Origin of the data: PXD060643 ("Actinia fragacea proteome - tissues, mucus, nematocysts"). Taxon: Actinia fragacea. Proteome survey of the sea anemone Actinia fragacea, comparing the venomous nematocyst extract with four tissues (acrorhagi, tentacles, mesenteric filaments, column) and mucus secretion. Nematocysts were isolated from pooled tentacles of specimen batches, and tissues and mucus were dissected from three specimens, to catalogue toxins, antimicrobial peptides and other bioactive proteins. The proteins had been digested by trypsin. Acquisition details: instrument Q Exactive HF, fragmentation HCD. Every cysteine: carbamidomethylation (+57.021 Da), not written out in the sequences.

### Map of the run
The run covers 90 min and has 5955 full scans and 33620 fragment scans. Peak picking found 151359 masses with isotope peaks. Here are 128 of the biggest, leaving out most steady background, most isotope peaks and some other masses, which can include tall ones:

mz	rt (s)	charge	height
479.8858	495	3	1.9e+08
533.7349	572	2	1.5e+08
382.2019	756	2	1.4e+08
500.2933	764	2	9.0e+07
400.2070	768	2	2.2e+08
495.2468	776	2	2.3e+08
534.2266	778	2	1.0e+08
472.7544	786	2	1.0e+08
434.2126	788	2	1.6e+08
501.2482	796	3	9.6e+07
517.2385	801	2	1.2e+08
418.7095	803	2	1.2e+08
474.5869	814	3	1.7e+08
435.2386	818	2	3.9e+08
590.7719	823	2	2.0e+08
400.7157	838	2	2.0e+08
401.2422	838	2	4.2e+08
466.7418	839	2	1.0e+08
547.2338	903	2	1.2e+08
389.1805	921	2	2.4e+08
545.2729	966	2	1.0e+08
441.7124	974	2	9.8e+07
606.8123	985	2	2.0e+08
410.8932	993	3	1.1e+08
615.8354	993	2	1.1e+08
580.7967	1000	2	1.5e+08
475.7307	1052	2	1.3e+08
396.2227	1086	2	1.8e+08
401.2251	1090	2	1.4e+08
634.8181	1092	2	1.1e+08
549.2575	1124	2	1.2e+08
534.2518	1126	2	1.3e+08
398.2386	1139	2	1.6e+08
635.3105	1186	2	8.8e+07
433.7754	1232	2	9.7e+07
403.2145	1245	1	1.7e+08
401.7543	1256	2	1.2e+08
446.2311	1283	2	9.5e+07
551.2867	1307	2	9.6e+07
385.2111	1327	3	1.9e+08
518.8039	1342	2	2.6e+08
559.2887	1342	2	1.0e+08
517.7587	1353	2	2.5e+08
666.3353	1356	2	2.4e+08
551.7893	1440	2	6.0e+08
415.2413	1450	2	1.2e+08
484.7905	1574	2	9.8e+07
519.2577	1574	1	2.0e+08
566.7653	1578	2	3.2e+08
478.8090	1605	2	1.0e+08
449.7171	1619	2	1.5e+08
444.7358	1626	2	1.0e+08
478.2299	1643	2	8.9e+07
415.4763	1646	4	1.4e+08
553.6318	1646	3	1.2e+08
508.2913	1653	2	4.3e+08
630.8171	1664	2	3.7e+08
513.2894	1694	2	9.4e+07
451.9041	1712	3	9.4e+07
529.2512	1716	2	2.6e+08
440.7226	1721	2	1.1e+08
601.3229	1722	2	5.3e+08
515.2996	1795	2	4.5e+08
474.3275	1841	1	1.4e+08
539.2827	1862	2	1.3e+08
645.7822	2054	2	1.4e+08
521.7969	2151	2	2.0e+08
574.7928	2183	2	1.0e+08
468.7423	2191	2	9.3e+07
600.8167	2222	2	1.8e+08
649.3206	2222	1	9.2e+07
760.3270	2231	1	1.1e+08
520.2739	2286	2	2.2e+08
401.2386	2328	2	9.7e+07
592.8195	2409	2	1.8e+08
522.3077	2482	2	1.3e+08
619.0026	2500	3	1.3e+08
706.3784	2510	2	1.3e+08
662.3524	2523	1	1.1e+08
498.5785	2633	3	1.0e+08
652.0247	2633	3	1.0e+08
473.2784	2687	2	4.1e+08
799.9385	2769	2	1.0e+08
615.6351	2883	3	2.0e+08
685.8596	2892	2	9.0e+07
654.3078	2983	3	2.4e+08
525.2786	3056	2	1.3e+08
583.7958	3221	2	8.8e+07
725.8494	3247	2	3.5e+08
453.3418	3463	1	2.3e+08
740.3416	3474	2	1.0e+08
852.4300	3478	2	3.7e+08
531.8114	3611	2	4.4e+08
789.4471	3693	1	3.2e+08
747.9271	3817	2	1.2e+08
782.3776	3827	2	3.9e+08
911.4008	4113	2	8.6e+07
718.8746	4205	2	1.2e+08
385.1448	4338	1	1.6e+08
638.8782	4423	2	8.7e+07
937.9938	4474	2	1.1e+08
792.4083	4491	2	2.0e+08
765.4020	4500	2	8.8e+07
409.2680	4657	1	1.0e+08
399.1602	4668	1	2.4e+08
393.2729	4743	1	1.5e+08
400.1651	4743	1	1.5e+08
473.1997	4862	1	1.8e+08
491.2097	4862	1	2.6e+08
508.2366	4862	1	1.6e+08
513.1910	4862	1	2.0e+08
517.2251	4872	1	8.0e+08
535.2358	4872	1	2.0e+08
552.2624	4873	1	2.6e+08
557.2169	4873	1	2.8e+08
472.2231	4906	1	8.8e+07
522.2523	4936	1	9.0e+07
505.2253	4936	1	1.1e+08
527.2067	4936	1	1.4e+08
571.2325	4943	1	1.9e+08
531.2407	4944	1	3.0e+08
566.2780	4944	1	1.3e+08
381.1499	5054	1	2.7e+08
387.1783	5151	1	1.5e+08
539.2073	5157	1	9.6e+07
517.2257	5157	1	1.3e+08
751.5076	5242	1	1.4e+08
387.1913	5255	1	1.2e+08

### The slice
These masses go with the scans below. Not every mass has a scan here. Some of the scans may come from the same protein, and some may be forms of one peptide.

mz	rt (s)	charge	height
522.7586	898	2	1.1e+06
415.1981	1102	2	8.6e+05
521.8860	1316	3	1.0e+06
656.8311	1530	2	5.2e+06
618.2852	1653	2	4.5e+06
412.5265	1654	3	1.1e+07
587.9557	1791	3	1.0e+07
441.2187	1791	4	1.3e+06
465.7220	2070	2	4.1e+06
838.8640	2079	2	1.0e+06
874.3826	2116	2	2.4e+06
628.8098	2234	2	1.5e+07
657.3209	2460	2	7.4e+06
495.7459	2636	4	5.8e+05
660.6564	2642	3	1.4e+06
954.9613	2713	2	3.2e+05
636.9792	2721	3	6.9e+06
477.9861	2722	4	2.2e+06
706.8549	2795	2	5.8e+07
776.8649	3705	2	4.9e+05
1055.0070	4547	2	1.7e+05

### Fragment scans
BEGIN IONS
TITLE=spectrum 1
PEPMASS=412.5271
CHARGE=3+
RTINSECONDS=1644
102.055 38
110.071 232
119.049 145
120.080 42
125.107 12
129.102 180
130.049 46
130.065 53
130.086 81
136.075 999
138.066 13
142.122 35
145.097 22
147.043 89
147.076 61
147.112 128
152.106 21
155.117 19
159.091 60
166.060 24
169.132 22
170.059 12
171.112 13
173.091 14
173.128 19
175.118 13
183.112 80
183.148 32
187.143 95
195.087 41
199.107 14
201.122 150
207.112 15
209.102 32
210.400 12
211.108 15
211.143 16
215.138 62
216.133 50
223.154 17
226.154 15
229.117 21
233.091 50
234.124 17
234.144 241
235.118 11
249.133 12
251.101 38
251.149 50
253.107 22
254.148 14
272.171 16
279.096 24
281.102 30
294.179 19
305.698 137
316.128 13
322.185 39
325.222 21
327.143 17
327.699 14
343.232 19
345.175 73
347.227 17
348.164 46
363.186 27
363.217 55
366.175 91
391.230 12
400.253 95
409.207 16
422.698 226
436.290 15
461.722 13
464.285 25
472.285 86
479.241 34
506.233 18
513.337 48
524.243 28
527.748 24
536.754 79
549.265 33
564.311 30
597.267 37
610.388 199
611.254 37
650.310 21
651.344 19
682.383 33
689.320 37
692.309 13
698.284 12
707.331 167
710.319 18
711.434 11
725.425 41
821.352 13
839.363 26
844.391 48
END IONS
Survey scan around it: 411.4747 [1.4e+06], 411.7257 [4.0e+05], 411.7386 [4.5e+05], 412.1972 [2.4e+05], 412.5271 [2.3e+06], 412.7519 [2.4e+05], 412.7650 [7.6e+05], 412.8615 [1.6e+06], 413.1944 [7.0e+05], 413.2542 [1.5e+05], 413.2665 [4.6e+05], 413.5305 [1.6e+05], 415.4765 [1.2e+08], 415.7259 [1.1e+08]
Candidate: YDLHGTWESK
Confidence: very strong, 99%
Protein: Acidic mammalian chitinase-like (LOC116305530, A0A6P8IZG9, Actinia tenebrosa)
Marked peaks:
Y immonium: 136.08
y2+: 234.14
H immonium: 110.07
y7++: 422.70
y1-H2O+: 129.10
y6+: 707.33
int(DL-CO): 201.12
y1+: 147.11
int(DLH): 366.18
y1-NH3+: 130.09
y9++: 536.75
y3-H2O+: 345.18
W immonium: 159.09
int(LH): 251.15
y2-H2O+: 216.13
y7+: 844.39
int(HG): 195.09
E immonium: 102.06
a2+: 251.10
y6-H2O+: 689.32
y8++: 479.24
y4+: 549.27
y3+: 363.19
b2+: 279.10
y9-H2O++: 527.75
y5+: 650.31
int(DL): 229.12
int(LH-CO): 223.15
y3-H2O++: 173.09
int(WE): 316.13

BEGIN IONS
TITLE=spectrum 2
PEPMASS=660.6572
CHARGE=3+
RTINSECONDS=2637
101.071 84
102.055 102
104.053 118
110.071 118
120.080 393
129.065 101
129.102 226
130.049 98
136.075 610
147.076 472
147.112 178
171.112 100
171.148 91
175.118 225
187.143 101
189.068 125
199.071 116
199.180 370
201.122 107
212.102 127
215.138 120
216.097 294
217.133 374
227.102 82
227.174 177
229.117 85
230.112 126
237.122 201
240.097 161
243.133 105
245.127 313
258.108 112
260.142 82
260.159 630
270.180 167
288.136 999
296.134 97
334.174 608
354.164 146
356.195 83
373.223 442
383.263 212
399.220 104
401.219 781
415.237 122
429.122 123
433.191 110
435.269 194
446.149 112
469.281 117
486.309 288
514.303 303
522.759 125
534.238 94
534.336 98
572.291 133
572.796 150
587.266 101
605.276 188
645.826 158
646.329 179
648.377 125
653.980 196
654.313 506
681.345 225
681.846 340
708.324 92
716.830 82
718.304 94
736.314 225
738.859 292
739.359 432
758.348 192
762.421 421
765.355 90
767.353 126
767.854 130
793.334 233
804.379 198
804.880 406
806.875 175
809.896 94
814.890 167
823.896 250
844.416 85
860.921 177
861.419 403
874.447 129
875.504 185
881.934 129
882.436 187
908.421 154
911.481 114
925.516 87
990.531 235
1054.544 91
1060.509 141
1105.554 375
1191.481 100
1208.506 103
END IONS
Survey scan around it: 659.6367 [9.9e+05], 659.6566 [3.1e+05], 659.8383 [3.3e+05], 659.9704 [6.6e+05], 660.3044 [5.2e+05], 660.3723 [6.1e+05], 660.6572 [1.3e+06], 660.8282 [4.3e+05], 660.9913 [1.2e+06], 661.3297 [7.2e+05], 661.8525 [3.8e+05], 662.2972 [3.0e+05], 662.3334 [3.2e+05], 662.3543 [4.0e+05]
Candidate: TGHHTAMGPEGDKLTLPFA
Confidence: very strong, 99%
Protein: Acidic mammalian chitinase-like (LOC116305530, A0A6P8IZG9, Actinia tenebrosa)
Marked peaks:
y3+: 334.17
F immonium: 120.08
b16++: 823.90
b8+: 793.33
b7+: 736.31
y2+: 237.12
b15-H2O++: 758.35
b6+: 605.28
b16-H2O++: 814.89
b15++ iso1: 767.85
b15++: 767.35
H immonium: 110.07
M immonium: 104.05
b4+: 433.19
E immonium: 102.06
b6-H2O+: 587.27
b12+: 1191.48
b3+: 296.13
b7-H2O+: 718.30
b5+: 534.24
b14-NH3++: 708.32
b14++: 716.83

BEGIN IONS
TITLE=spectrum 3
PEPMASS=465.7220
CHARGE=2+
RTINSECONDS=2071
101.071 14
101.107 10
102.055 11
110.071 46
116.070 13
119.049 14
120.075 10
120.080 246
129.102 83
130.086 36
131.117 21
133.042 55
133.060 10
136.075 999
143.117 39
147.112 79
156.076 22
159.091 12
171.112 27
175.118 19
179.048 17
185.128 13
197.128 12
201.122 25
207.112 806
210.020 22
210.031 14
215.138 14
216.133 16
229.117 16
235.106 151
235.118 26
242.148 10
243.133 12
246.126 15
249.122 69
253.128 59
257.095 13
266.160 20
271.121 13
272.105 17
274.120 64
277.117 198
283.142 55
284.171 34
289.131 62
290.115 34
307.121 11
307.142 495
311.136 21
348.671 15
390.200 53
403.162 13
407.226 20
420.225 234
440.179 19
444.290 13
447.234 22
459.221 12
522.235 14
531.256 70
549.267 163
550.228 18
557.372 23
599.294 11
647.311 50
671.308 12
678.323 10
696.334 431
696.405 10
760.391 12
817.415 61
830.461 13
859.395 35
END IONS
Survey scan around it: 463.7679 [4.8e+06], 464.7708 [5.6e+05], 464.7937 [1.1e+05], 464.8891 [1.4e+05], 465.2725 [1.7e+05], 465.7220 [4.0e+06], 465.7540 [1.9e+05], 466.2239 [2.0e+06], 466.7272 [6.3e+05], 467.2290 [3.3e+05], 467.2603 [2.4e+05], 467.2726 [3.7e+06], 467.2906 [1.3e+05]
Candidate: AYFEICK
Confidence: very strong, 99%
Protein: Acidic mammalian chitinase-like (LOC116305530, A0A6P8IZG9, Actinia tenebrosa)
Marked peaks:
Y immonium: 136.08
a2+: 207.11
y2+: 307.14
y5+: 696.33
F immonium: 120.08
y3+: 420.23
int(FE): 277.12
y4+: 549.27
b2+: 235.11
y1-H2O+: 129.10
y1+: 147.11
y4-H2O+: 531.26
int(FE-CO): 249.12
int(IC): 274.12
y2-H2O+: 289.13
C(cam) immonium: 133.04
int(YF-CO): 283.14
int(FEI): 390.20
y1-NH3+: 130.09
y6+: 859.40
y2-NH3+: 290.12
int(YF): 311.14
int(YFE): 440.18
int(FEIC): 550.23
y5++: 348.67
int(IC-CO): 246.13
int(EI-CO): 215.14
int(EIC): 403.16
int(EI): 243.13
E immonium: 102.06
K immonium: 101.11
y5-H2O+: 678.32

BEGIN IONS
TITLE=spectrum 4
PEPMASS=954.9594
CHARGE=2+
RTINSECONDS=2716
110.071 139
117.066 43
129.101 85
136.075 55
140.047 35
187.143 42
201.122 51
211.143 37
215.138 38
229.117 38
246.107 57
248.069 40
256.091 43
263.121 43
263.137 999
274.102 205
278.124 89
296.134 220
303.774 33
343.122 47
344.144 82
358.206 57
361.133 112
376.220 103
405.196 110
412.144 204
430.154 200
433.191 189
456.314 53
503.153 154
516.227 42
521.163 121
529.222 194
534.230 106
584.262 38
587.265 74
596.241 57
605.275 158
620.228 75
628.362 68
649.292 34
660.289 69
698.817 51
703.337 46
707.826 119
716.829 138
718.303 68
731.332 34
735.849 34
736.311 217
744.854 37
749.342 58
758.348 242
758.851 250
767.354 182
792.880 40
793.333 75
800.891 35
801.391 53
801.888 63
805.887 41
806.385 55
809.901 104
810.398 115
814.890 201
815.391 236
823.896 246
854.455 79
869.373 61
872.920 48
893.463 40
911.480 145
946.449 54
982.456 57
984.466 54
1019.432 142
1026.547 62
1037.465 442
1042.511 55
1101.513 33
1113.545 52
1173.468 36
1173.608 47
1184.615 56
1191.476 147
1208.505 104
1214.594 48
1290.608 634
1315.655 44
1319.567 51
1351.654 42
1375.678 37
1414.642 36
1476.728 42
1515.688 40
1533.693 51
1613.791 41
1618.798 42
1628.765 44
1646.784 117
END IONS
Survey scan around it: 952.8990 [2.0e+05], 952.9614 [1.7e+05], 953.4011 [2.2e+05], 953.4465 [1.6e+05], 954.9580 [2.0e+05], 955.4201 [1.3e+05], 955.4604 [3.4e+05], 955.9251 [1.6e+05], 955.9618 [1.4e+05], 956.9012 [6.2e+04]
Against scan 2, this peptide measures about 71.05 Da lighter. Recurring here: scan 2's b4+, b6+, b7+, b8+, b12+, b14++, b15++ and b16++.
Candidate: TGHHTAMGPEGDKLTLPF
Confidence: very strong, 99%
Protein: Acidic mammalian chitinase-like (LOC116305530, A0A6P8IZG9, Actinia tenebrosa)
Marked peaks:
y2+: 263.14
b15-H2O++ iso1: 758.85
b16++: 823.90
b15-H2O++: 758.35
b16-H2O++ iso1: 815.39
b3+: 296.13
b7+: 736.31
b16-H2O++: 814.89
b4+: 433.19
b15++: 767.35
b6+: 605.28
b12+: 1191.48
b10+: 1019.43
H immonium: 110.07
b14++: 716.83
b14-H2O++: 707.83
b16+: 1646.78
a4+: 405.20
y3+: 376.22
b3-H2O+: 278.12
b8+: 793.33
b6-H2O+: 587.27
b13++: 660.29
b7-H2O+: 718.30
b12++: 596.24
p-NH3++: 946.45
int(KLTL): 456.31
b15+: 1533.69
b13+: 1319.57
y11+: 1173.61
b16-H2O+: 1628.77
a16+: 1618.80
y14+: 1476.73
int(LT-CO): 187.14
b5-H2O+: 516.23
y15+: 1613.79
b15-H2O+: 1515.69
int(LT): 215.14
y13+: 1375.68
int(LP): 211.14
b12-H2O+: 1173.47
b14-H2O+: 1414.64

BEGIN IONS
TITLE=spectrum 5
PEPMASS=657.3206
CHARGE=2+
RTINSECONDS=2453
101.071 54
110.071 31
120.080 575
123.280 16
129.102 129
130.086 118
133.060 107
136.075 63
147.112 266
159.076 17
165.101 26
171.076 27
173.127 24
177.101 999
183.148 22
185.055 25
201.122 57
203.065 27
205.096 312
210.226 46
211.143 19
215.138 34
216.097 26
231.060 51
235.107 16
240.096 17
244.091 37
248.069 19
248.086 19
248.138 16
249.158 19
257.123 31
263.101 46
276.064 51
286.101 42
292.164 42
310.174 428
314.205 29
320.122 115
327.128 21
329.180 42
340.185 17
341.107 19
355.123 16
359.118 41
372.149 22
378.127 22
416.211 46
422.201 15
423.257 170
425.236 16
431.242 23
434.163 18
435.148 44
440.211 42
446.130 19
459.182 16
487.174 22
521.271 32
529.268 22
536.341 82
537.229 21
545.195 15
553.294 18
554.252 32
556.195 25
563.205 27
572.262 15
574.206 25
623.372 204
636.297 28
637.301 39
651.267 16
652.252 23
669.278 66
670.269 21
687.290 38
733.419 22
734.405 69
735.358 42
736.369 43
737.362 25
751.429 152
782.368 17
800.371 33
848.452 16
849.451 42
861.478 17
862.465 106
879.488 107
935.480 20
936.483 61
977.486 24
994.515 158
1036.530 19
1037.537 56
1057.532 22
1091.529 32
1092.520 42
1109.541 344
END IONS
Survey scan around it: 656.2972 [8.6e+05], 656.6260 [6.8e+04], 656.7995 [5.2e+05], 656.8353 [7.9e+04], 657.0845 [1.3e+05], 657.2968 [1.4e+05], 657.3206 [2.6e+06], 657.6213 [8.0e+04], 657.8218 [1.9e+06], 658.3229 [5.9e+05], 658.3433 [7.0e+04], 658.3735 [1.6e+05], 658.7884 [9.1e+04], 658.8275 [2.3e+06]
Candidate: GFDDQQSLIYK
Confidence: very strong, 99%
Protein: Acidic mammalian chitinase-like (LOC116305530, A0A6P8IZG9, Actinia tenebrosa)
Marked peaks:
a2+: 177.10
F immonium: 120.08
y2+: 310.17
y9+: 1109.54
b2+: 205.10
y1+: 147.11
y5+: 623.37
y3+: 423.26
y8+: 994.52
y6+: 751.43
y1-H2O+: 129.10
y1-NH3+: 130.09
b3+: 320.12
y7+: 879.49
y7-NH3+: 862.47
y4+: 536.34
y6-NH3+: 734.41
Y immonium: 136.08
int(SL): 201.12
Q immonium: 101.07
int(DD): 231.06
int(FD): 263.10
b4+: 435.15
y2-H2O+: 292.16
int(QSL): 329.18
y9-NH3+: 1092.52
int(DDQ): 359.12
int(DQ): 244.09
y9-H2O+: 1091.53
int(QQ): 257.12
int(SLI): 314.21
b5+: 563.21
int(DD-CO): 203.07
int(QS): 216.10
int(SL-CO): 173.13
y8-NH3+: 977.49
y7-H2O++: 431.24
int(DDQQ): 487.17
int(DQQ): 372.15
y6-H2O+: 733.42
int(FDD): 378.13
y7-H2O+: 861.48
int(FD-CO): 235.11
int(DQQS): 459.18
b5-H2O+: 545.20

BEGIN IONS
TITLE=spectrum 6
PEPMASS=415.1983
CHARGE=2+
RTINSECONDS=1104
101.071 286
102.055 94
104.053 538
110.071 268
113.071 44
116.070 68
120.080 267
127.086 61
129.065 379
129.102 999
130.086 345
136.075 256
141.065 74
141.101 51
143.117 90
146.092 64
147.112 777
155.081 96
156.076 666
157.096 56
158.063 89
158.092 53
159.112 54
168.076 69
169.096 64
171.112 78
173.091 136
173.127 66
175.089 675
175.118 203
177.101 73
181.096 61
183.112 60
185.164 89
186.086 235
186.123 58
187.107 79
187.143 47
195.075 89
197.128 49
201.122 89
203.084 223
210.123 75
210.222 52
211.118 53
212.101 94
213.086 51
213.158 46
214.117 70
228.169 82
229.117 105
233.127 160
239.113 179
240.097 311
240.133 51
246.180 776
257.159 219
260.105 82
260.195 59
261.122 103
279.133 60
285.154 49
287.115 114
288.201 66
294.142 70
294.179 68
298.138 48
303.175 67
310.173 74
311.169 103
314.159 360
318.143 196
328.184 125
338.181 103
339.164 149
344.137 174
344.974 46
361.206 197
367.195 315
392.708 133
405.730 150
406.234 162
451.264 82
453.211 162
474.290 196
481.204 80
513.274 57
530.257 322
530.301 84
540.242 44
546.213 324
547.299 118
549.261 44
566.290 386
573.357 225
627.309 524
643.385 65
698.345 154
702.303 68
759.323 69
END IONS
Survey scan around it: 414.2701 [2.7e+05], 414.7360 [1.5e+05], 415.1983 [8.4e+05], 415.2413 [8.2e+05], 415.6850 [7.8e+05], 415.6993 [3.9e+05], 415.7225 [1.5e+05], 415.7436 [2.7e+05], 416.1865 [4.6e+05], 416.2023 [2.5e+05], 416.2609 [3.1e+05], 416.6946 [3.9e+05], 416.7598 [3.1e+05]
Candidate: MAPYGYK
Confidence: very strong, 99%
Protein: Acidic mammalian chitinase-like (LOC116305530, A0A6P8IZG9, Actinia tenebrosa)
Marked peaks:
y1-H2O+: 129.10
y1+: 147.11
a2+: 175.09
M immonium: 104.05
y5+: 627.31
y5++: 314.16
y1-NH3+: 130.09
y4+: 530.26
y3+: 367.20
Y immonium: 136.08
b2+: 203.08
int(PYG): 318.14
y6+: 698.35
int(PYGY): 481.20
y2+: 310.17

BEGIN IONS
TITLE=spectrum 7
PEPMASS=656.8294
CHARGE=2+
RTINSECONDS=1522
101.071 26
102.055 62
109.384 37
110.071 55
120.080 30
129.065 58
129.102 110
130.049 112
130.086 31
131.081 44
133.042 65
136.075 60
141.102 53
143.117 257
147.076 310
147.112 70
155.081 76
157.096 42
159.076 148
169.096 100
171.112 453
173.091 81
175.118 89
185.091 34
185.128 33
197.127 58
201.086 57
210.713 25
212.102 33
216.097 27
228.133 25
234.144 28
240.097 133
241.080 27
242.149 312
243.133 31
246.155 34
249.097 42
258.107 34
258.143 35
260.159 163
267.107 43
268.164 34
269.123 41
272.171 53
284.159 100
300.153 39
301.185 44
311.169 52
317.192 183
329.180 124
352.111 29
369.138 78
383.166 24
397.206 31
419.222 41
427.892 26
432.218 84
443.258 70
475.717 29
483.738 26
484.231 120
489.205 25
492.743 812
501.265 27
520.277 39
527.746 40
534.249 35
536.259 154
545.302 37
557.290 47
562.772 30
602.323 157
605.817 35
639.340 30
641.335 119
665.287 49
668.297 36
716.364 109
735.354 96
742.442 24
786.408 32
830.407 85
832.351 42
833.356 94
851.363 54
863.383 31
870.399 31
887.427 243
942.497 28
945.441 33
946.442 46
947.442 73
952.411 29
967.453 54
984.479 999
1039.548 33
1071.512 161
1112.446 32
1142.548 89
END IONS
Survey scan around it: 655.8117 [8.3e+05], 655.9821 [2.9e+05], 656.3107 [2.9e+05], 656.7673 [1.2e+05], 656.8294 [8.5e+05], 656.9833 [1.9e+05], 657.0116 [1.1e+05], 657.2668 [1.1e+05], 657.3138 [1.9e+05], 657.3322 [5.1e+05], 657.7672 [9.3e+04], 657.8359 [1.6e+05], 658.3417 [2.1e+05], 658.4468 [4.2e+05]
Candidate: GLASPGNNGLDAAR
Confidence: very strong, 99%
Protein: Acidic mammalian chitinase-like (LOC116305530, A0A6P8IZG9, Actinia tenebrosa)
Marked peaks:
y10+: 984.48
y10++: 492.74
b2+: 171.11
b3+: 242.15
a2+: 143.12
y9+: 887.43
y3+: 317.19
y11+: 1071.51
y6+: 602.32
y11++: 536.26
int(AS): 159.08
b4+: 329.18
y10-NH3++: 484.23
y7+: 716.36
y1+: 175.12
y12+: 1142.55
y8+: 830.41
y4+: 432.22
int(PG): 155.08
y10-NH3+: 967.45
b4-H2O+: 311.17
a4+: 301.19
int(AS-CO): 131.08
int(SP-CO): 157.10
int(PGN): 269.12
y11-NH3++: 527.75
int(LDA): 300.15
y5+: 545.30
y2+: 246.16
int(DAA): 258.11
int(SP): 185.09
int(LA): 185.13
y9-NH3+: 870.40
y12-H2O++: 562.77
y10-H2O++: 483.74
int(PGNN): 383.17

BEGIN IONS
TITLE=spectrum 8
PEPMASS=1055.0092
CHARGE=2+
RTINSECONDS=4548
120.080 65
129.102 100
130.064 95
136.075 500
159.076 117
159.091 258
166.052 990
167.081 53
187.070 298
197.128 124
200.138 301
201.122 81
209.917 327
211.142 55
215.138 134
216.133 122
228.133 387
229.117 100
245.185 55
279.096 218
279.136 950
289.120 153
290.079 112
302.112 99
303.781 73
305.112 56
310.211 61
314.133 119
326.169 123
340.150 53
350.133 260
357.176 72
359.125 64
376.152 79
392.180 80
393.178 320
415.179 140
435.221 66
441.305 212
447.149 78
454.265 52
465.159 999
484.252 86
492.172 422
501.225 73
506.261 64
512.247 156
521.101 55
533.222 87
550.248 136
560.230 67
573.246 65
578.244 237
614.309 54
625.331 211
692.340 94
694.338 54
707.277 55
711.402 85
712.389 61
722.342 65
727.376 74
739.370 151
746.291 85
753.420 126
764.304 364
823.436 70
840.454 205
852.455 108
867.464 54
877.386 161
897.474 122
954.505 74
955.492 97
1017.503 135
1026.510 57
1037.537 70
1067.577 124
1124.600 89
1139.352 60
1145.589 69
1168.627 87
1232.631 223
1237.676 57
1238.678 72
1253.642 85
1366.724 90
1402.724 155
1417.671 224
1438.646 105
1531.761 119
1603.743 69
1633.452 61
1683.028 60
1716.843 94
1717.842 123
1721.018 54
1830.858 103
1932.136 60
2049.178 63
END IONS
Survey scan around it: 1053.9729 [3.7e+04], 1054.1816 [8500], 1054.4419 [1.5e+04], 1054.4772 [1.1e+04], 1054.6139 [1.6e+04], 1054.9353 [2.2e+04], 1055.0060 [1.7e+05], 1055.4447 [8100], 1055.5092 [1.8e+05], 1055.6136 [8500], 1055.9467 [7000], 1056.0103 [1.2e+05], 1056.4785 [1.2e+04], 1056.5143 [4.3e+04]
Candidate: DAYDIEGISKPLDWINIM(+15.99)
Confidence: very strong, 99%
Protein: Acidic mammalian chitinase-like (LOC116305530, A0A6P8IZG9, Actinia tenebrosa)
Marked peaks:
b4+: 465.16
y1+: 166.05
y2+: 279.14
Y immonium: 136.08
int(IN): 228.13
b7+: 764.30
y3+: 393.18
int(IN-CO): 200.14
b2+: 187.07
b3+: 350.13
W immonium: 159.09
b5+: 578.24
b13+: 1417.67
y10+: 1232.63
int(YD): 279.10
int(PLDWI): 625.33
b8+: 877.39
int(PLDW): 512.25
y12+: 1402.72
int(PLDWIN): 739.37
int(DIEG): 415.18
a5+: 550.25
y8+: 1017.50
y2-CH4SO+: 215.14
b15+ iso1: 1717.84
int(PLD): 326.17
int(SK): 216.13
y13+: 1531.76
a2+: 159.08
b16+: 1830.86
int(DI): 229.12
int(DW): 302.11
b15+: 1716.84
y5+: 692.34
y10-CH4SO+: 1168.63
b7-H2O+: 746.29
int(IS): 201.12
int(YDI): 392.18
y3-NH3+: 376.15
b4-H2O+: 447.15
b14+: 1603.74
y9+: 1145.59
b5-H2O+: 560.23
y4+: 506.26
b6+: 707.28
int(PL): 211.14
int(KPLD): 454.27

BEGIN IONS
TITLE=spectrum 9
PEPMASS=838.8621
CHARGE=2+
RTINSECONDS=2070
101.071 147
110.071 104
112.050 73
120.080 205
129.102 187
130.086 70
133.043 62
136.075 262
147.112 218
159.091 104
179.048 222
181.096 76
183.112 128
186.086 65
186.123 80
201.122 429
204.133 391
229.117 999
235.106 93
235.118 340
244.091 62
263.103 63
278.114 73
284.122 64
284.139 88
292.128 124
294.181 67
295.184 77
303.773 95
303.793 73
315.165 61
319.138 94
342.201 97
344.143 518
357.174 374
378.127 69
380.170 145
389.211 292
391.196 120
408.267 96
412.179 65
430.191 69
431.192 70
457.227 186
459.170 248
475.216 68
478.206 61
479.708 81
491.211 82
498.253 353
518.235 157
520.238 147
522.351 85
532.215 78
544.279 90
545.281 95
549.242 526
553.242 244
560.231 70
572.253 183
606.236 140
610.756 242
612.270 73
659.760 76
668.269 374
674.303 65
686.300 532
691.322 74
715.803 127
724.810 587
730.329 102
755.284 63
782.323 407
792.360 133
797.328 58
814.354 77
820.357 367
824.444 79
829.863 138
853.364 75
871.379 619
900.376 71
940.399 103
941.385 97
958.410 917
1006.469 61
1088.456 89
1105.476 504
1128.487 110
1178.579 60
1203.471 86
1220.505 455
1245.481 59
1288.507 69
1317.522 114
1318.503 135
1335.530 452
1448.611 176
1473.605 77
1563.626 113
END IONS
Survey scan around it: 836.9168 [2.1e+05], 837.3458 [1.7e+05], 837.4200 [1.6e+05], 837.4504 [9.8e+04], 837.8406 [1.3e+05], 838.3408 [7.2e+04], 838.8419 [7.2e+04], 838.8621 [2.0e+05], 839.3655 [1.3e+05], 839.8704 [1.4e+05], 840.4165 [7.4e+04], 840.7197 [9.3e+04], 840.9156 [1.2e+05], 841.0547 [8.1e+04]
Candidate: IDLDDFSGQHCGQGK
Confidence: strong, 90%
Protein: Acidic mammalian chitinase-like (LOC116305530, A0A6P8IZG9, Actinia tenebrosa)
Marked peaks:
b2+: 229.12
y9+: 958.41
y8+: 871.38
y13++: 724.81
y6+: 686.30
y5+: 549.24
int(DLD): 344.14
y10+: 1105.48
y11+: 1220.51
y12+: 1335.53
a2+: 201.12
y14++: 782.32
y2+: 204.13
y12++: 668.27
y4+: 389.21
int(DLDD): 459.17
y10++: 553.24
y11++: 610.76
y1+: 147.11
F immonium: 120.08
y1-H2O+: 129.10
b4+: 457.23
b5+: 572.25
y13+: 1448.61
Q immonium: 101.07
p-H2O++: 829.86
y12-NH3+: 1318.50
y13-H2O++: 715.80
int(FSG): 292.13
y12-H2O+: 1317.52
y14+: 1563.63
b10+: 1128.49
H immonium: 110.07
y9-H2O+: 940.40
y9-NH3+: 941.39
b3+: 342.20
int(FS): 235.11
y10-NH3+: 1088.46
y11-NH3+: 1203.47
int(LDDF): 491.21
y9++: 479.71
y2-H2O+: 186.12
y5-NH3+: 532.22
y7+: 814.35
b13+: 1473.61
y12-NH3++: 659.76
y1-NH3+: 130.09
int(DDF): 378.13
b11+: 1288.51
int(GQ): 186.09
int(DF): 263.10
C(cam) immonium: 133.04
y3-NH3+: 315.17
y7-NH3+: 797.33

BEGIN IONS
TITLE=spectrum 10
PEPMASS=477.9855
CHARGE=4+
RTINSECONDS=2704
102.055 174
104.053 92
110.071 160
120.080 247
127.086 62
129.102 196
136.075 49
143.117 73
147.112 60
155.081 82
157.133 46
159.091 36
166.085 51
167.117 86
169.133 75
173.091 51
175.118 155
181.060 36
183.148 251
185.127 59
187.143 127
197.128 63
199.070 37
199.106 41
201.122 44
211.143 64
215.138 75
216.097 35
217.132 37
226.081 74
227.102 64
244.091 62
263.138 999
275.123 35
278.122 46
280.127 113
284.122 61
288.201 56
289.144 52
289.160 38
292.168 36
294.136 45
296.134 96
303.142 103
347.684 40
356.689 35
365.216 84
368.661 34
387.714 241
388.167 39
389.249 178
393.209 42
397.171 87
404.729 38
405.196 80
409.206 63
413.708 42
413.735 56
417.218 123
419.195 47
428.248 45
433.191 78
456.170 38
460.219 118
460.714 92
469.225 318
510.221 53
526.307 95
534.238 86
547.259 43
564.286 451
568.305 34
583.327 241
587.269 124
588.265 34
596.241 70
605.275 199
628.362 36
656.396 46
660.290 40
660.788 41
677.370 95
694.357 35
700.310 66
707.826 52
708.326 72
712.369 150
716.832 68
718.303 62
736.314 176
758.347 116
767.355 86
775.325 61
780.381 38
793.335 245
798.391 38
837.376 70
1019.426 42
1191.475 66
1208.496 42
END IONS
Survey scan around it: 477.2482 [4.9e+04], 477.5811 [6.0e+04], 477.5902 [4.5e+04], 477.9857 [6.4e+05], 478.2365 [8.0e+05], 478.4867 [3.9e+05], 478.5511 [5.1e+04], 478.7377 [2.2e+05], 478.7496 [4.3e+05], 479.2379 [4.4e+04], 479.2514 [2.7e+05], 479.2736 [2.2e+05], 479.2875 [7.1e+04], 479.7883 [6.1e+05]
Same neutral mass as scan 4, at another charge and at about the same time. The peaks in common include that scan's b8+, b10+, b12+, b12++, b13++, b14++, b15++ and y2+.
Candidate: TGHHTAMGPEGDKLTLPF
Confidence: very strong, 99%
Protein: Acidic mammalian chitinase-like (LOC116305530, A0A6P8IZG9, Actinia tenebrosa)
Marked peaks:
y2+: 263.14
F immonium: 120.08
b8+: 793.34
b6+: 605.28
b7+: 736.31
E immonium: 102.06
H immonium: 110.07
b6-H2O+: 587.27
b15-H2O++: 758.35
b6++: 303.14
b3+: 296.13
M immonium: 104.05
b8++: 397.17
b5+: 534.24
b15++: 767.36
a4+: 405.20
b4+: 433.19
b14-H2O++ iso1: 708.33
b12++: 596.24
b14++: 716.83
b12+: 1191.48
b7-H2O+: 718.30
int(GPE): 284.12
b8-H2O+: 775.33
b10++: 510.22
b14-H2O++: 707.83
y1+: 166.09
b3-H2O+: 278.12
b6-H2O++: 294.14
b10+: 1019.43
b13++ iso1: 660.79
b13++: 660.29
b8-H2O++: 388.17
y15-H2O++: 798.39
b7++: 368.66

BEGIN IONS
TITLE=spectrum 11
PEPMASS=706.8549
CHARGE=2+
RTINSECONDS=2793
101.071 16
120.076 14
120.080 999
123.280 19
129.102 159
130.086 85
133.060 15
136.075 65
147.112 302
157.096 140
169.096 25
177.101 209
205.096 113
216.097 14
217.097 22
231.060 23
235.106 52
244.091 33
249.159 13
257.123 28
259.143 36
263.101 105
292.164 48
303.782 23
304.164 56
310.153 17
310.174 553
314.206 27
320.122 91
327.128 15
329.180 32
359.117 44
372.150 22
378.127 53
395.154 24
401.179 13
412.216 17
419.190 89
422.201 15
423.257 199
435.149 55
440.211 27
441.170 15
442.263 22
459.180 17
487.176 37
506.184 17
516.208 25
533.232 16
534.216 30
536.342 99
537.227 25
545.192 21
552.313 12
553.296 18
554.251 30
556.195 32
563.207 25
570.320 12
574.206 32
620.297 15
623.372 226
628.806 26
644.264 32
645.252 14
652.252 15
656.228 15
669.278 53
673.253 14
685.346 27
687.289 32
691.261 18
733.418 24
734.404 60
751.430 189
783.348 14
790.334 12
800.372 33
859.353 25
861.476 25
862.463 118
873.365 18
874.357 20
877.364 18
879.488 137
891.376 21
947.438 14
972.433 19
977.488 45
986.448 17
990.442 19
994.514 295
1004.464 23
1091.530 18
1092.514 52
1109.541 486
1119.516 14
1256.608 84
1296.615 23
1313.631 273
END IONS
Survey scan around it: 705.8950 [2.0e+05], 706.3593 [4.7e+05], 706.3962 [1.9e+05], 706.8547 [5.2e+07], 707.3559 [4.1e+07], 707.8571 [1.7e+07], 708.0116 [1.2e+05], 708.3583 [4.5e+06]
Relative to scan 5, this peptide measures about 99.07 Da heavier. Recurring here: scan 5's y2+, y3+, y4+, y5+, y6+, y7+, y8+ and y9+. Moved by the same mass: that scan's b2+ to 304.16 (b3+ here), b3+ to 419.19 (b4+ here), b4+ to 534.22 (b5+ here).
Candidate: VGFDDQQSLIYK
Confidence: very strong, 99%
Protein: Acidic mammalian chitinase-like (LOC116305530, A0A6P8IZG9, Actinia tenebrosa)
Marked peaks:
F immonium: 120.08
y2+: 310.17
y9+: 1109.54
y1+: 147.11
y8+: 994.51
y11+: 1313.63
y5+: 623.37
int(GF-CO): 177.10
y3+: 423.26
y6+: 751.43
a2+: 129.10
b2+: 157.10
y7+: 879.49
y7-NH3+: 862.46
int(GF): 205.10
int(FD): 263.10
y4+: 536.34
int(GFD): 320.12
b4+: 419.19
y1-NH3+: 130.09
y10+: 1256.61
Y immonium: 136.08
y6-NH3+: 734.40
b3+: 304.16
int(GFDD): 435.15
int(FDD): 378.13
y9-NH3+: 1092.51
int(FD-CO): 235.11
y2-H2O+: 292.16
y8-NH3+: 977.49
int(DDQ): 359.12
int(DDQQ): 487.18
int(DQ): 244.09
b6-H2O+: 644.26
int(QSL): 329.18
b5+: 534.22
int(QQ): 257.12
int(SLI): 314.21
y10++: 628.81
y7-H2O+: 861.48
b8-H2O+: 859.35
b5-H2O+: 516.21
y6-H2O+: 733.42
int(DD): 231.06
int(QSLI): 442.26
int(DQQ): 372.15
b9-H2O+: 972.43
b9+: 990.44
y9-H2O+: 1091.53
b8+: 877.36
int(FDDQ): 506.18
int(DQQS): 459.18
Q immonium: 101.07
y10-NH3++: 620.30
b6-NH3+: 645.25
int(QS): 216.10
b4-H2O+: 401.18
b7+: 790.33

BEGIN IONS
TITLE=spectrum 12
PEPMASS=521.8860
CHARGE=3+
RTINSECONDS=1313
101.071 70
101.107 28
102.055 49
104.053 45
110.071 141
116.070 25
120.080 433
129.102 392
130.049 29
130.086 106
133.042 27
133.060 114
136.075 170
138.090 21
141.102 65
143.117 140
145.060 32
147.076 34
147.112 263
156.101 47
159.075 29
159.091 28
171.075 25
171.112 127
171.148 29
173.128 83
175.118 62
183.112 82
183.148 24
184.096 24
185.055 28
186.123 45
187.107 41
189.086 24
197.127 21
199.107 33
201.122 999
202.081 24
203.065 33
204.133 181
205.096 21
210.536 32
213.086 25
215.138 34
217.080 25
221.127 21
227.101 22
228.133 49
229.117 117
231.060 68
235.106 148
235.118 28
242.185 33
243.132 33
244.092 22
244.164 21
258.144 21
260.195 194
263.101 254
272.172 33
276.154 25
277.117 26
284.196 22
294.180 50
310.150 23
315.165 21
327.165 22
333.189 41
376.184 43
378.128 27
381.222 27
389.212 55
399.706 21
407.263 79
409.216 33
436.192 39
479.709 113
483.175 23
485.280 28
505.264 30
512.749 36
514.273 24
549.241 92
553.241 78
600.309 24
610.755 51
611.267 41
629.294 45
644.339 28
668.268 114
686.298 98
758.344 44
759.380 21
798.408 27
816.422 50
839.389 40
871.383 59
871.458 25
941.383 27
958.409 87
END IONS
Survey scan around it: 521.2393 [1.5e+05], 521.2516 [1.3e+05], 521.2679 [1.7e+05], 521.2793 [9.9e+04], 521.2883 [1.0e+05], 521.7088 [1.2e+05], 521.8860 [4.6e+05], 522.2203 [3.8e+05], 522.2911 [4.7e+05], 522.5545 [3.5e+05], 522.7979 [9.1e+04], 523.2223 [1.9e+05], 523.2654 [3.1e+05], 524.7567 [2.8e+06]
Against scan 9, the neutral mass is about 113.07 Da lighter. Shared peaks include scan 9's y5+, y6+, y8+, y9+, y9++, y10++, y11++ and y12++.
Candidate: DLDDFSGQHCGQGK
Confidence: very strong, 99%
Protein: Acidic mammalian chitinase-like (LOC116305530, A0A6P8IZG9, Actinia tenebrosa)
Marked peaks:
a2+: 201.12
F immonium: 120.08
y1-H2O+: 129.10
y1+: 147.11
int(DF): 263.10
y2+: 204.13
int(FS): 235.11
H immonium: 110.07
b2+: 229.12
y12++: 668.27
y9++: 479.71
y1-NH3+: 130.09
y6+: 686.30
y5+: 549.24
y9+: 958.41
y10++: 553.24
Q immonium: 101.07
int(DD): 231.06
y8+: 871.38
y4+: 389.21
y11++: 610.76
y2-H2O+: 186.12
y2-NH3+: 187.11
y8++: 436.19
int(DD-CO): 203.07
int(SG): 145.06
K immonium: 101.11
C(cam) immonium: 133.04
int(DDF): 378.13
y9-NH3+: 941.38
int(GQHC): 483.18
y3-NH3+: 315.17

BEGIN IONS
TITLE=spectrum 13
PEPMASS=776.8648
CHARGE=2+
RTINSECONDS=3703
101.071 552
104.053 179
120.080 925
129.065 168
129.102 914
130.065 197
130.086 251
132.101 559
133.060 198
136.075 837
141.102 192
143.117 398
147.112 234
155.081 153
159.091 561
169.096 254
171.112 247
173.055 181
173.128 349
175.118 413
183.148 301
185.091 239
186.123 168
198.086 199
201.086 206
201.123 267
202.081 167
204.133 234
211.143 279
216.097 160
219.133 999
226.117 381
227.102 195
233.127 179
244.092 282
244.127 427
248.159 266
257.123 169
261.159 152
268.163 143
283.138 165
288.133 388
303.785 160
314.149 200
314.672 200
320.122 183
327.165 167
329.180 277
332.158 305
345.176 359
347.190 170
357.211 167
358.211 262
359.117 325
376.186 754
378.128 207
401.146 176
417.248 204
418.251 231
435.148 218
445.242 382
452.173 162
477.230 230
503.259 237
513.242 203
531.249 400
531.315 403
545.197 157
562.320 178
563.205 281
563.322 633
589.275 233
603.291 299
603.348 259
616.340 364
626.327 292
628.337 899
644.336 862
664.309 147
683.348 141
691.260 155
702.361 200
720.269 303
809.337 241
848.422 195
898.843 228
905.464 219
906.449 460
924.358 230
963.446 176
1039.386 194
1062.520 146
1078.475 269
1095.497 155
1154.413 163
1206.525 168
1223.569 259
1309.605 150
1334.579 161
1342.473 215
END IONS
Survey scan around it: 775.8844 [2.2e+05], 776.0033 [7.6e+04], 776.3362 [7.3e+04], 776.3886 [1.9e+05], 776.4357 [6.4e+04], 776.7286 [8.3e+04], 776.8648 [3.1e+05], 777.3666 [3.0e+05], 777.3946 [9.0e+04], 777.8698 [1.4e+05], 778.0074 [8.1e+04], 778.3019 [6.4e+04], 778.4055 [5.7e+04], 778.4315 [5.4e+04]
Candidate: DKTWIGFDDQQSL
Confidence: very strong, 99%
Protein: Acidic mammalian chitinase-like (LOC116305530, A0A6P8IZG9, Actinia tenebrosa)
Marked peaks:
y2+: 219.13
F immonium: 120.08
b5+: 644.34
W immonium: 159.09
y1+: 132.10
Q immonium: 101.07
b2+: 244.13
b4+: 531.25
b2-H2O+: 226.12
a5+: 616.34
b3+: 345.18
int(DDQ): 359.12
b5-H2O+: 626.33
y3-H2O+: 329.18
b9+: 1078.48
y2-H2O+: 201.12
a4+: 503.26
int(GFDD): 435.15
int(FDD): 378.13
b4-H2O+: 513.24
b2-NH3+: 227.10
b7+: 848.42
int(GFD): 320.12
b8+: 963.45
y3+: 347.19
b10+: 1206.53
b3-H2O+: 327.17
b11+: 1334.58
y11+: 1309.61
b6-H2O+: 683.35

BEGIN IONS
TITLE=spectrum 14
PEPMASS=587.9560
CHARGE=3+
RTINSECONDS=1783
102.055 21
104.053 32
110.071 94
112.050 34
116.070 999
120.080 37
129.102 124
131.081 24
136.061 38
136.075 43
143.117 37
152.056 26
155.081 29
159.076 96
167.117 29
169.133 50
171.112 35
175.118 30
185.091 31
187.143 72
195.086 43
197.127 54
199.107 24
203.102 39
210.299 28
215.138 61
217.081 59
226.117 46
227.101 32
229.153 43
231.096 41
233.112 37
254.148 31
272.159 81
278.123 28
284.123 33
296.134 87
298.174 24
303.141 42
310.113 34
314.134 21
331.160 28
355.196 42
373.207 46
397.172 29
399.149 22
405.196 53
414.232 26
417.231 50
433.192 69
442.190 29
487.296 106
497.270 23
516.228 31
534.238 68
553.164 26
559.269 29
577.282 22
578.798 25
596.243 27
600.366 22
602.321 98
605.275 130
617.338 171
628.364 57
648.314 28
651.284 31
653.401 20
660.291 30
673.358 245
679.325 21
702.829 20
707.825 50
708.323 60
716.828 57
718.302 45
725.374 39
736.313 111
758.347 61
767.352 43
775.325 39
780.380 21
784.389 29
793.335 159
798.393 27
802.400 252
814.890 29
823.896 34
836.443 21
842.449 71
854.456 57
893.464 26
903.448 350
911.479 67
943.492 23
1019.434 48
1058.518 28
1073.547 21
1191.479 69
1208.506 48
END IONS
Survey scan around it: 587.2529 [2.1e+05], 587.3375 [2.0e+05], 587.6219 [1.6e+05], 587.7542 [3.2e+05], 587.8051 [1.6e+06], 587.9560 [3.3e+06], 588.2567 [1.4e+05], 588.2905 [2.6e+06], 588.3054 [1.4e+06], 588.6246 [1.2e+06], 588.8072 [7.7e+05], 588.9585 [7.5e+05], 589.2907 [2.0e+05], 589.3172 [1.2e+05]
Against scan 4, this peptide measures about 147.06 Da lighter. Recurring here: scan 4's b8+, b10+, b12+, b12++, b13++, b14++, b15++ and b16++.
Candidate: TGHHTAMGPEGDKLTLP
Confidence: very strong, 99%
Protein: Acidic mammalian chitinase-like (LOC116305530, A0A6P8IZG9, Actinia tenebrosa)
Marked peaks:
y1+: 116.07
y15++: 802.40
b8+: 793.34
b6+: 605.28
b7+: 736.31
b2+: 159.08
H immonium: 110.07
b3+: 296.13
int(LT-CO): 187.14
b4+: 433.19
b12+: 1191.48
b5+: 534.24
int(LT): 215.14
b15-H2O++: 758.35
b14-NH3++: 708.32
b14++: 716.83
y8-H2O+: 854.46
int(LT-H2O): 197.13
a4+: 405.20
b14-H2O++: 707.83
b10+: 1019.43
b7-H2O+: 718.30
y2+: 229.15
int(GH): 195.09
b15++: 767.35
b6++: 303.14
b8-H2O+: 775.33
b16++: 823.90
int(GPE): 284.12
int(PE): 227.10
M immonium: 104.05
b13-H2O++: 651.28
b5-H2O+: 516.23
b13++: 660.29
int(GP): 155.08
b8++: 397.17
b16-H2O++: 814.89
b3-H2O+: 278.12
b12++: 596.24
int(GDKL): 414.23
int(PE-CO): 199.11
a2+: 131.08
a6+: 577.28
int(PEGD): 399.15
E immonium: 102.06

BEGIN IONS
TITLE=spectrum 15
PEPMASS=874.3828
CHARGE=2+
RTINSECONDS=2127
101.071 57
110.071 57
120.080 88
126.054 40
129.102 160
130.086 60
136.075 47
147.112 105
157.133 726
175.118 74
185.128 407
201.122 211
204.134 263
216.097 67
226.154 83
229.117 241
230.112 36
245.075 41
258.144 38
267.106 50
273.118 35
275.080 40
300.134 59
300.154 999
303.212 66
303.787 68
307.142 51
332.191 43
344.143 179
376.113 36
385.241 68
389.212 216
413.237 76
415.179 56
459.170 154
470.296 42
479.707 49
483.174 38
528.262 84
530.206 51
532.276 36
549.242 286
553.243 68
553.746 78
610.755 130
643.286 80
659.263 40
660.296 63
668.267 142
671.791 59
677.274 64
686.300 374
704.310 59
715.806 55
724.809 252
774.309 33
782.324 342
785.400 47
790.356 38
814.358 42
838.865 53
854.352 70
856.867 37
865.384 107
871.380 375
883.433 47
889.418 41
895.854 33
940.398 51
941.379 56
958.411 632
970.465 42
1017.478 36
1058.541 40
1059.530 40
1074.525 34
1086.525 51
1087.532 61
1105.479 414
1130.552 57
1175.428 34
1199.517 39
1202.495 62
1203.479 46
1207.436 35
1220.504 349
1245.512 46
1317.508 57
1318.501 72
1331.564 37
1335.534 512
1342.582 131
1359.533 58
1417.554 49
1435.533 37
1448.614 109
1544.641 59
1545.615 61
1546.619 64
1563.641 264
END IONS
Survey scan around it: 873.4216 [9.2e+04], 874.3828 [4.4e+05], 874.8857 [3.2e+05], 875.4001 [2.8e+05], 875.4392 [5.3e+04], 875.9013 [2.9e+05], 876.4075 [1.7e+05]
Against scan 9, the neutral mass is about 71.04 Da heavier. Shared peaks include that scan's y11+, y11++, y12+, y12++, y13+, y13++, y14+ and y14++. Moved by the same mass: scan 9's b2+ to 300.15 (b3+ here), b3+ to 413.24 (b4+ here), b4+ to 528.26 (b5+ here), b5+ to 643.29 (b6+ here), b10+ to 1199.52 (b11+ here).
Candidate: AIDLDDFSGQHCGQGK
Confidence: very strong, 99%
Protein: Acidic mammalian chitinase-like (LOC116305530, A0A6P8IZG9, Actinia tenebrosa)
Marked peaks:
b3+: 300.15
a2+: 157.13
y9+: 958.41
y12+: 1335.53
y10+: 1105.48
b2+: 185.13
y8+: 871.38
y6+: 686.30
y11+: 1220.50
y14++: 782.32
y5+: 549.24
y14+: 1563.64
y2+: 204.13
y13++: 724.81
int(ID): 229.12
y4+: 389.21
int(ID-CO): 201.12
int(DLD): 344.14
y1-H2O+: 129.10
int(DLDD): 459.17
y12++: 668.27
y11++: 610.76
y13+: 1448.61
p-H2O++: 865.38
y1+: 147.11
F immonium: 120.08
b5+: 528.26
b6+: 643.29
y10++ iso1: 553.75
b4+: 413.24
y12-NH3+: 1318.50
y8-NH3+: 854.35
a4+: 385.24
y10++: 553.24
y14-NH3+: 1546.62
y11-H2O+: 1202.50
y1-NH3+: 130.09
b14+: 1544.64
H immonium: 110.07
Q immonium: 101.07
y9-NH3+: 941.38
y13-H2O++: 715.81
y15++: 838.87
y9-H2O+: 940.40
y9++: 479.71
y11-NH3+: 1203.48
y3+: 332.19
y7+: 814.36
y12-H2O++: 659.26
b11+: 1199.52
int(GQHC): 483.17
b7+: 790.36
int(SGQ): 273.12

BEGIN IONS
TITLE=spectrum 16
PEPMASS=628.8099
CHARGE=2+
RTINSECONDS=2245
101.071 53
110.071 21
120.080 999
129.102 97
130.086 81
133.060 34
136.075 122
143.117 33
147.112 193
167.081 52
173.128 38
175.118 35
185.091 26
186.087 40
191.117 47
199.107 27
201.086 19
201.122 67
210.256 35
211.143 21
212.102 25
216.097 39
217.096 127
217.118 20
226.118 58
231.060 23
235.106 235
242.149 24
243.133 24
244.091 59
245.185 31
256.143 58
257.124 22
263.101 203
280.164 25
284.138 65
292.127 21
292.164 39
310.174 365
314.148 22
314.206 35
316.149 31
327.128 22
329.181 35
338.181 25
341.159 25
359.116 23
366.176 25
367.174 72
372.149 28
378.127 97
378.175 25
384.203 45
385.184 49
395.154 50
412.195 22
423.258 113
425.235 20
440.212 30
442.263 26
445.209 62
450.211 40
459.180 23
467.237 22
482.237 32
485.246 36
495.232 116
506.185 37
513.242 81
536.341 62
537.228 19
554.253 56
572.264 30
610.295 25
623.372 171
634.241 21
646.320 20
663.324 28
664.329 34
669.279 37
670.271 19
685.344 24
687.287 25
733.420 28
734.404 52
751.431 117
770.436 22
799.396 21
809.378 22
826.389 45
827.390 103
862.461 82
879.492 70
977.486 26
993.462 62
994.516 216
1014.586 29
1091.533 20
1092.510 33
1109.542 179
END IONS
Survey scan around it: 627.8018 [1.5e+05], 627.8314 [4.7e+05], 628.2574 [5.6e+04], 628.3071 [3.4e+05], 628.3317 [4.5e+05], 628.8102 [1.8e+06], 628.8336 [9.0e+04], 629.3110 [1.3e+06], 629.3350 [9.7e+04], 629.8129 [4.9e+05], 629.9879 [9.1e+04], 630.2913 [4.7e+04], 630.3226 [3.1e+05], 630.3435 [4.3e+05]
Relative to scan 5, the neutral mass is about 57.02 Da lighter. The peaks in common include that scan's y2+, y3+, y4+, y5+, y6+, y7+, y8+ and y9+. Shifted by that mass: that scan's b3+ to 263.10 (b2+ here), b4+ to 378.13 (b3+ here), b5+ to 506.19 (b4+ here).
Candidate: FDDQQSLIYK
Confidence: very strong, 99%
Protein: Acidic mammalian chitinase-like (LOC116305530, A0A6P8IZG9, Actinia tenebrosa)
Marked peaks:
F immonium: 120.08
y2+: 310.17
a2+: 235.11
y8+: 994.52
b2+: 263.10
y1+: 147.11
y9+: 1109.54
y5+: 623.37
Y immonium: 136.08
y6+: 751.43
y3+: 423.26
y1-H2O+: 129.10
b3+: 378.13
y7-NH3+: 862.46
y1-NH3+: 130.09
y7+: 879.49
int(SL): 201.12
y4+: 536.34
int(DQ): 244.09
Q immonium: 101.07
y6-NH3+: 734.40
y2-H2O+: 292.16
int(QS): 216.10
int(SL-CO): 173.13
b4+: 506.19
int(SLI): 314.21
int(QSL): 329.18
y6-H2O+: 733.42
int(DQQ): 372.15
int(QSLI): 442.26
y8-NH3+: 977.49
int(DDQ): 359.12
int(DQQS): 459.18
int(DD): 231.06
int(QQ): 257.12
b5+: 634.24
y9-H2O+: 1091.53

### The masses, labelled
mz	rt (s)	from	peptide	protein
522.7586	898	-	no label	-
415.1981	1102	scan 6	MAPYGYK	Acidic mammalian chitinase-like (A0A6P8IZG9)
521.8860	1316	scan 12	DLDDFSGQHCGQGK	Acidic mammalian chitinase-like (A0A6P8IZG9)
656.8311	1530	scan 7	GLASPGNNGLDAAR	Acidic mammalian chitinase-like (A0A6P8IZG9)
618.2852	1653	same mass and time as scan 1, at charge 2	YDLHGTWESK	Acidic mammalian chitinase-like (A0A6P8IZG9)
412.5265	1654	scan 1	YDLHGTWESK	Acidic mammalian chitinase-like (A0A6P8IZG9)
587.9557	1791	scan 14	TGHHTAMGPEGDKLTLP	Acidic mammalian chitinase-like (A0A6P8IZG9)
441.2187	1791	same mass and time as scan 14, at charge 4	TGHHTAMGPEGDKLTLP	Acidic mammalian chitinase-like (A0A6P8IZG9)
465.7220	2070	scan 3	AYFEICK	Acidic mammalian chitinase-like (A0A6P8IZG9)
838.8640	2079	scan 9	IDLDDFSGQHCGQGK	Acidic mammalian chitinase-like (A0A6P8IZG9)
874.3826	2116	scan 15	AIDLDDFSGQHCGQGK	Acidic mammalian chitinase-like (A0A6P8IZG9)
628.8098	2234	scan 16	FDDQQSLIYK	Acidic mammalian chitinase-like (A0A6P8IZG9)
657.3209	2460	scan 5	GFDDQQSLIYK	Acidic mammalian chitinase-like (A0A6P8IZG9)
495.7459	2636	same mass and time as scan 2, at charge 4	TGHHTAMGPEGDKLTLPFA	Acidic mammalian chitinase-like (A0A6P8IZG9)
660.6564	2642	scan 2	TGHHTAMGPEGDKLTLPFA	Acidic mammalian chitinase-like (A0A6P8IZG9)
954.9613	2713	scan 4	TGHHTAMGPEGDKLTLPF	Acidic mammalian chitinase-like (A0A6P8IZG9)
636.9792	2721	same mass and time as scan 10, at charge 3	TGHHTAMGPEGDKLTLPF	Acidic mammalian chitinase-like (A0A6P8IZG9)
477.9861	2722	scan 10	TGHHTAMGPEGDKLTLPF	Acidic mammalian chitinase-like (A0A6P8IZG9)
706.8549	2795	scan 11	VGFDDQQSLIYK	Acidic mammalian chitinase-like (A0A6P8IZG9)
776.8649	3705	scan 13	DKTWIGFDDQQSL	Acidic mammalian chitinase-like (A0A6P8IZG9)
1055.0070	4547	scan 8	DAYDIEGISKPLDWINIM(+15.99)	Acidic mammalian chitinase-like (A0A6P8IZG9)

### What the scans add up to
- Scans 1, 2, 3, 4, 5, 6, 7, 8, 9, 10, 11, 12, 13, 14, 15 and 16: 15 peptides of Acidic mammalian chitinase-like (LOC116305530, A0A6P8IZG9, Actinia tenebrosa). These scans cover residues 196-213, 215-243, 280-293, 311-317, 329-335, 340-351, 368-383 and 608-620 of its 757 residues.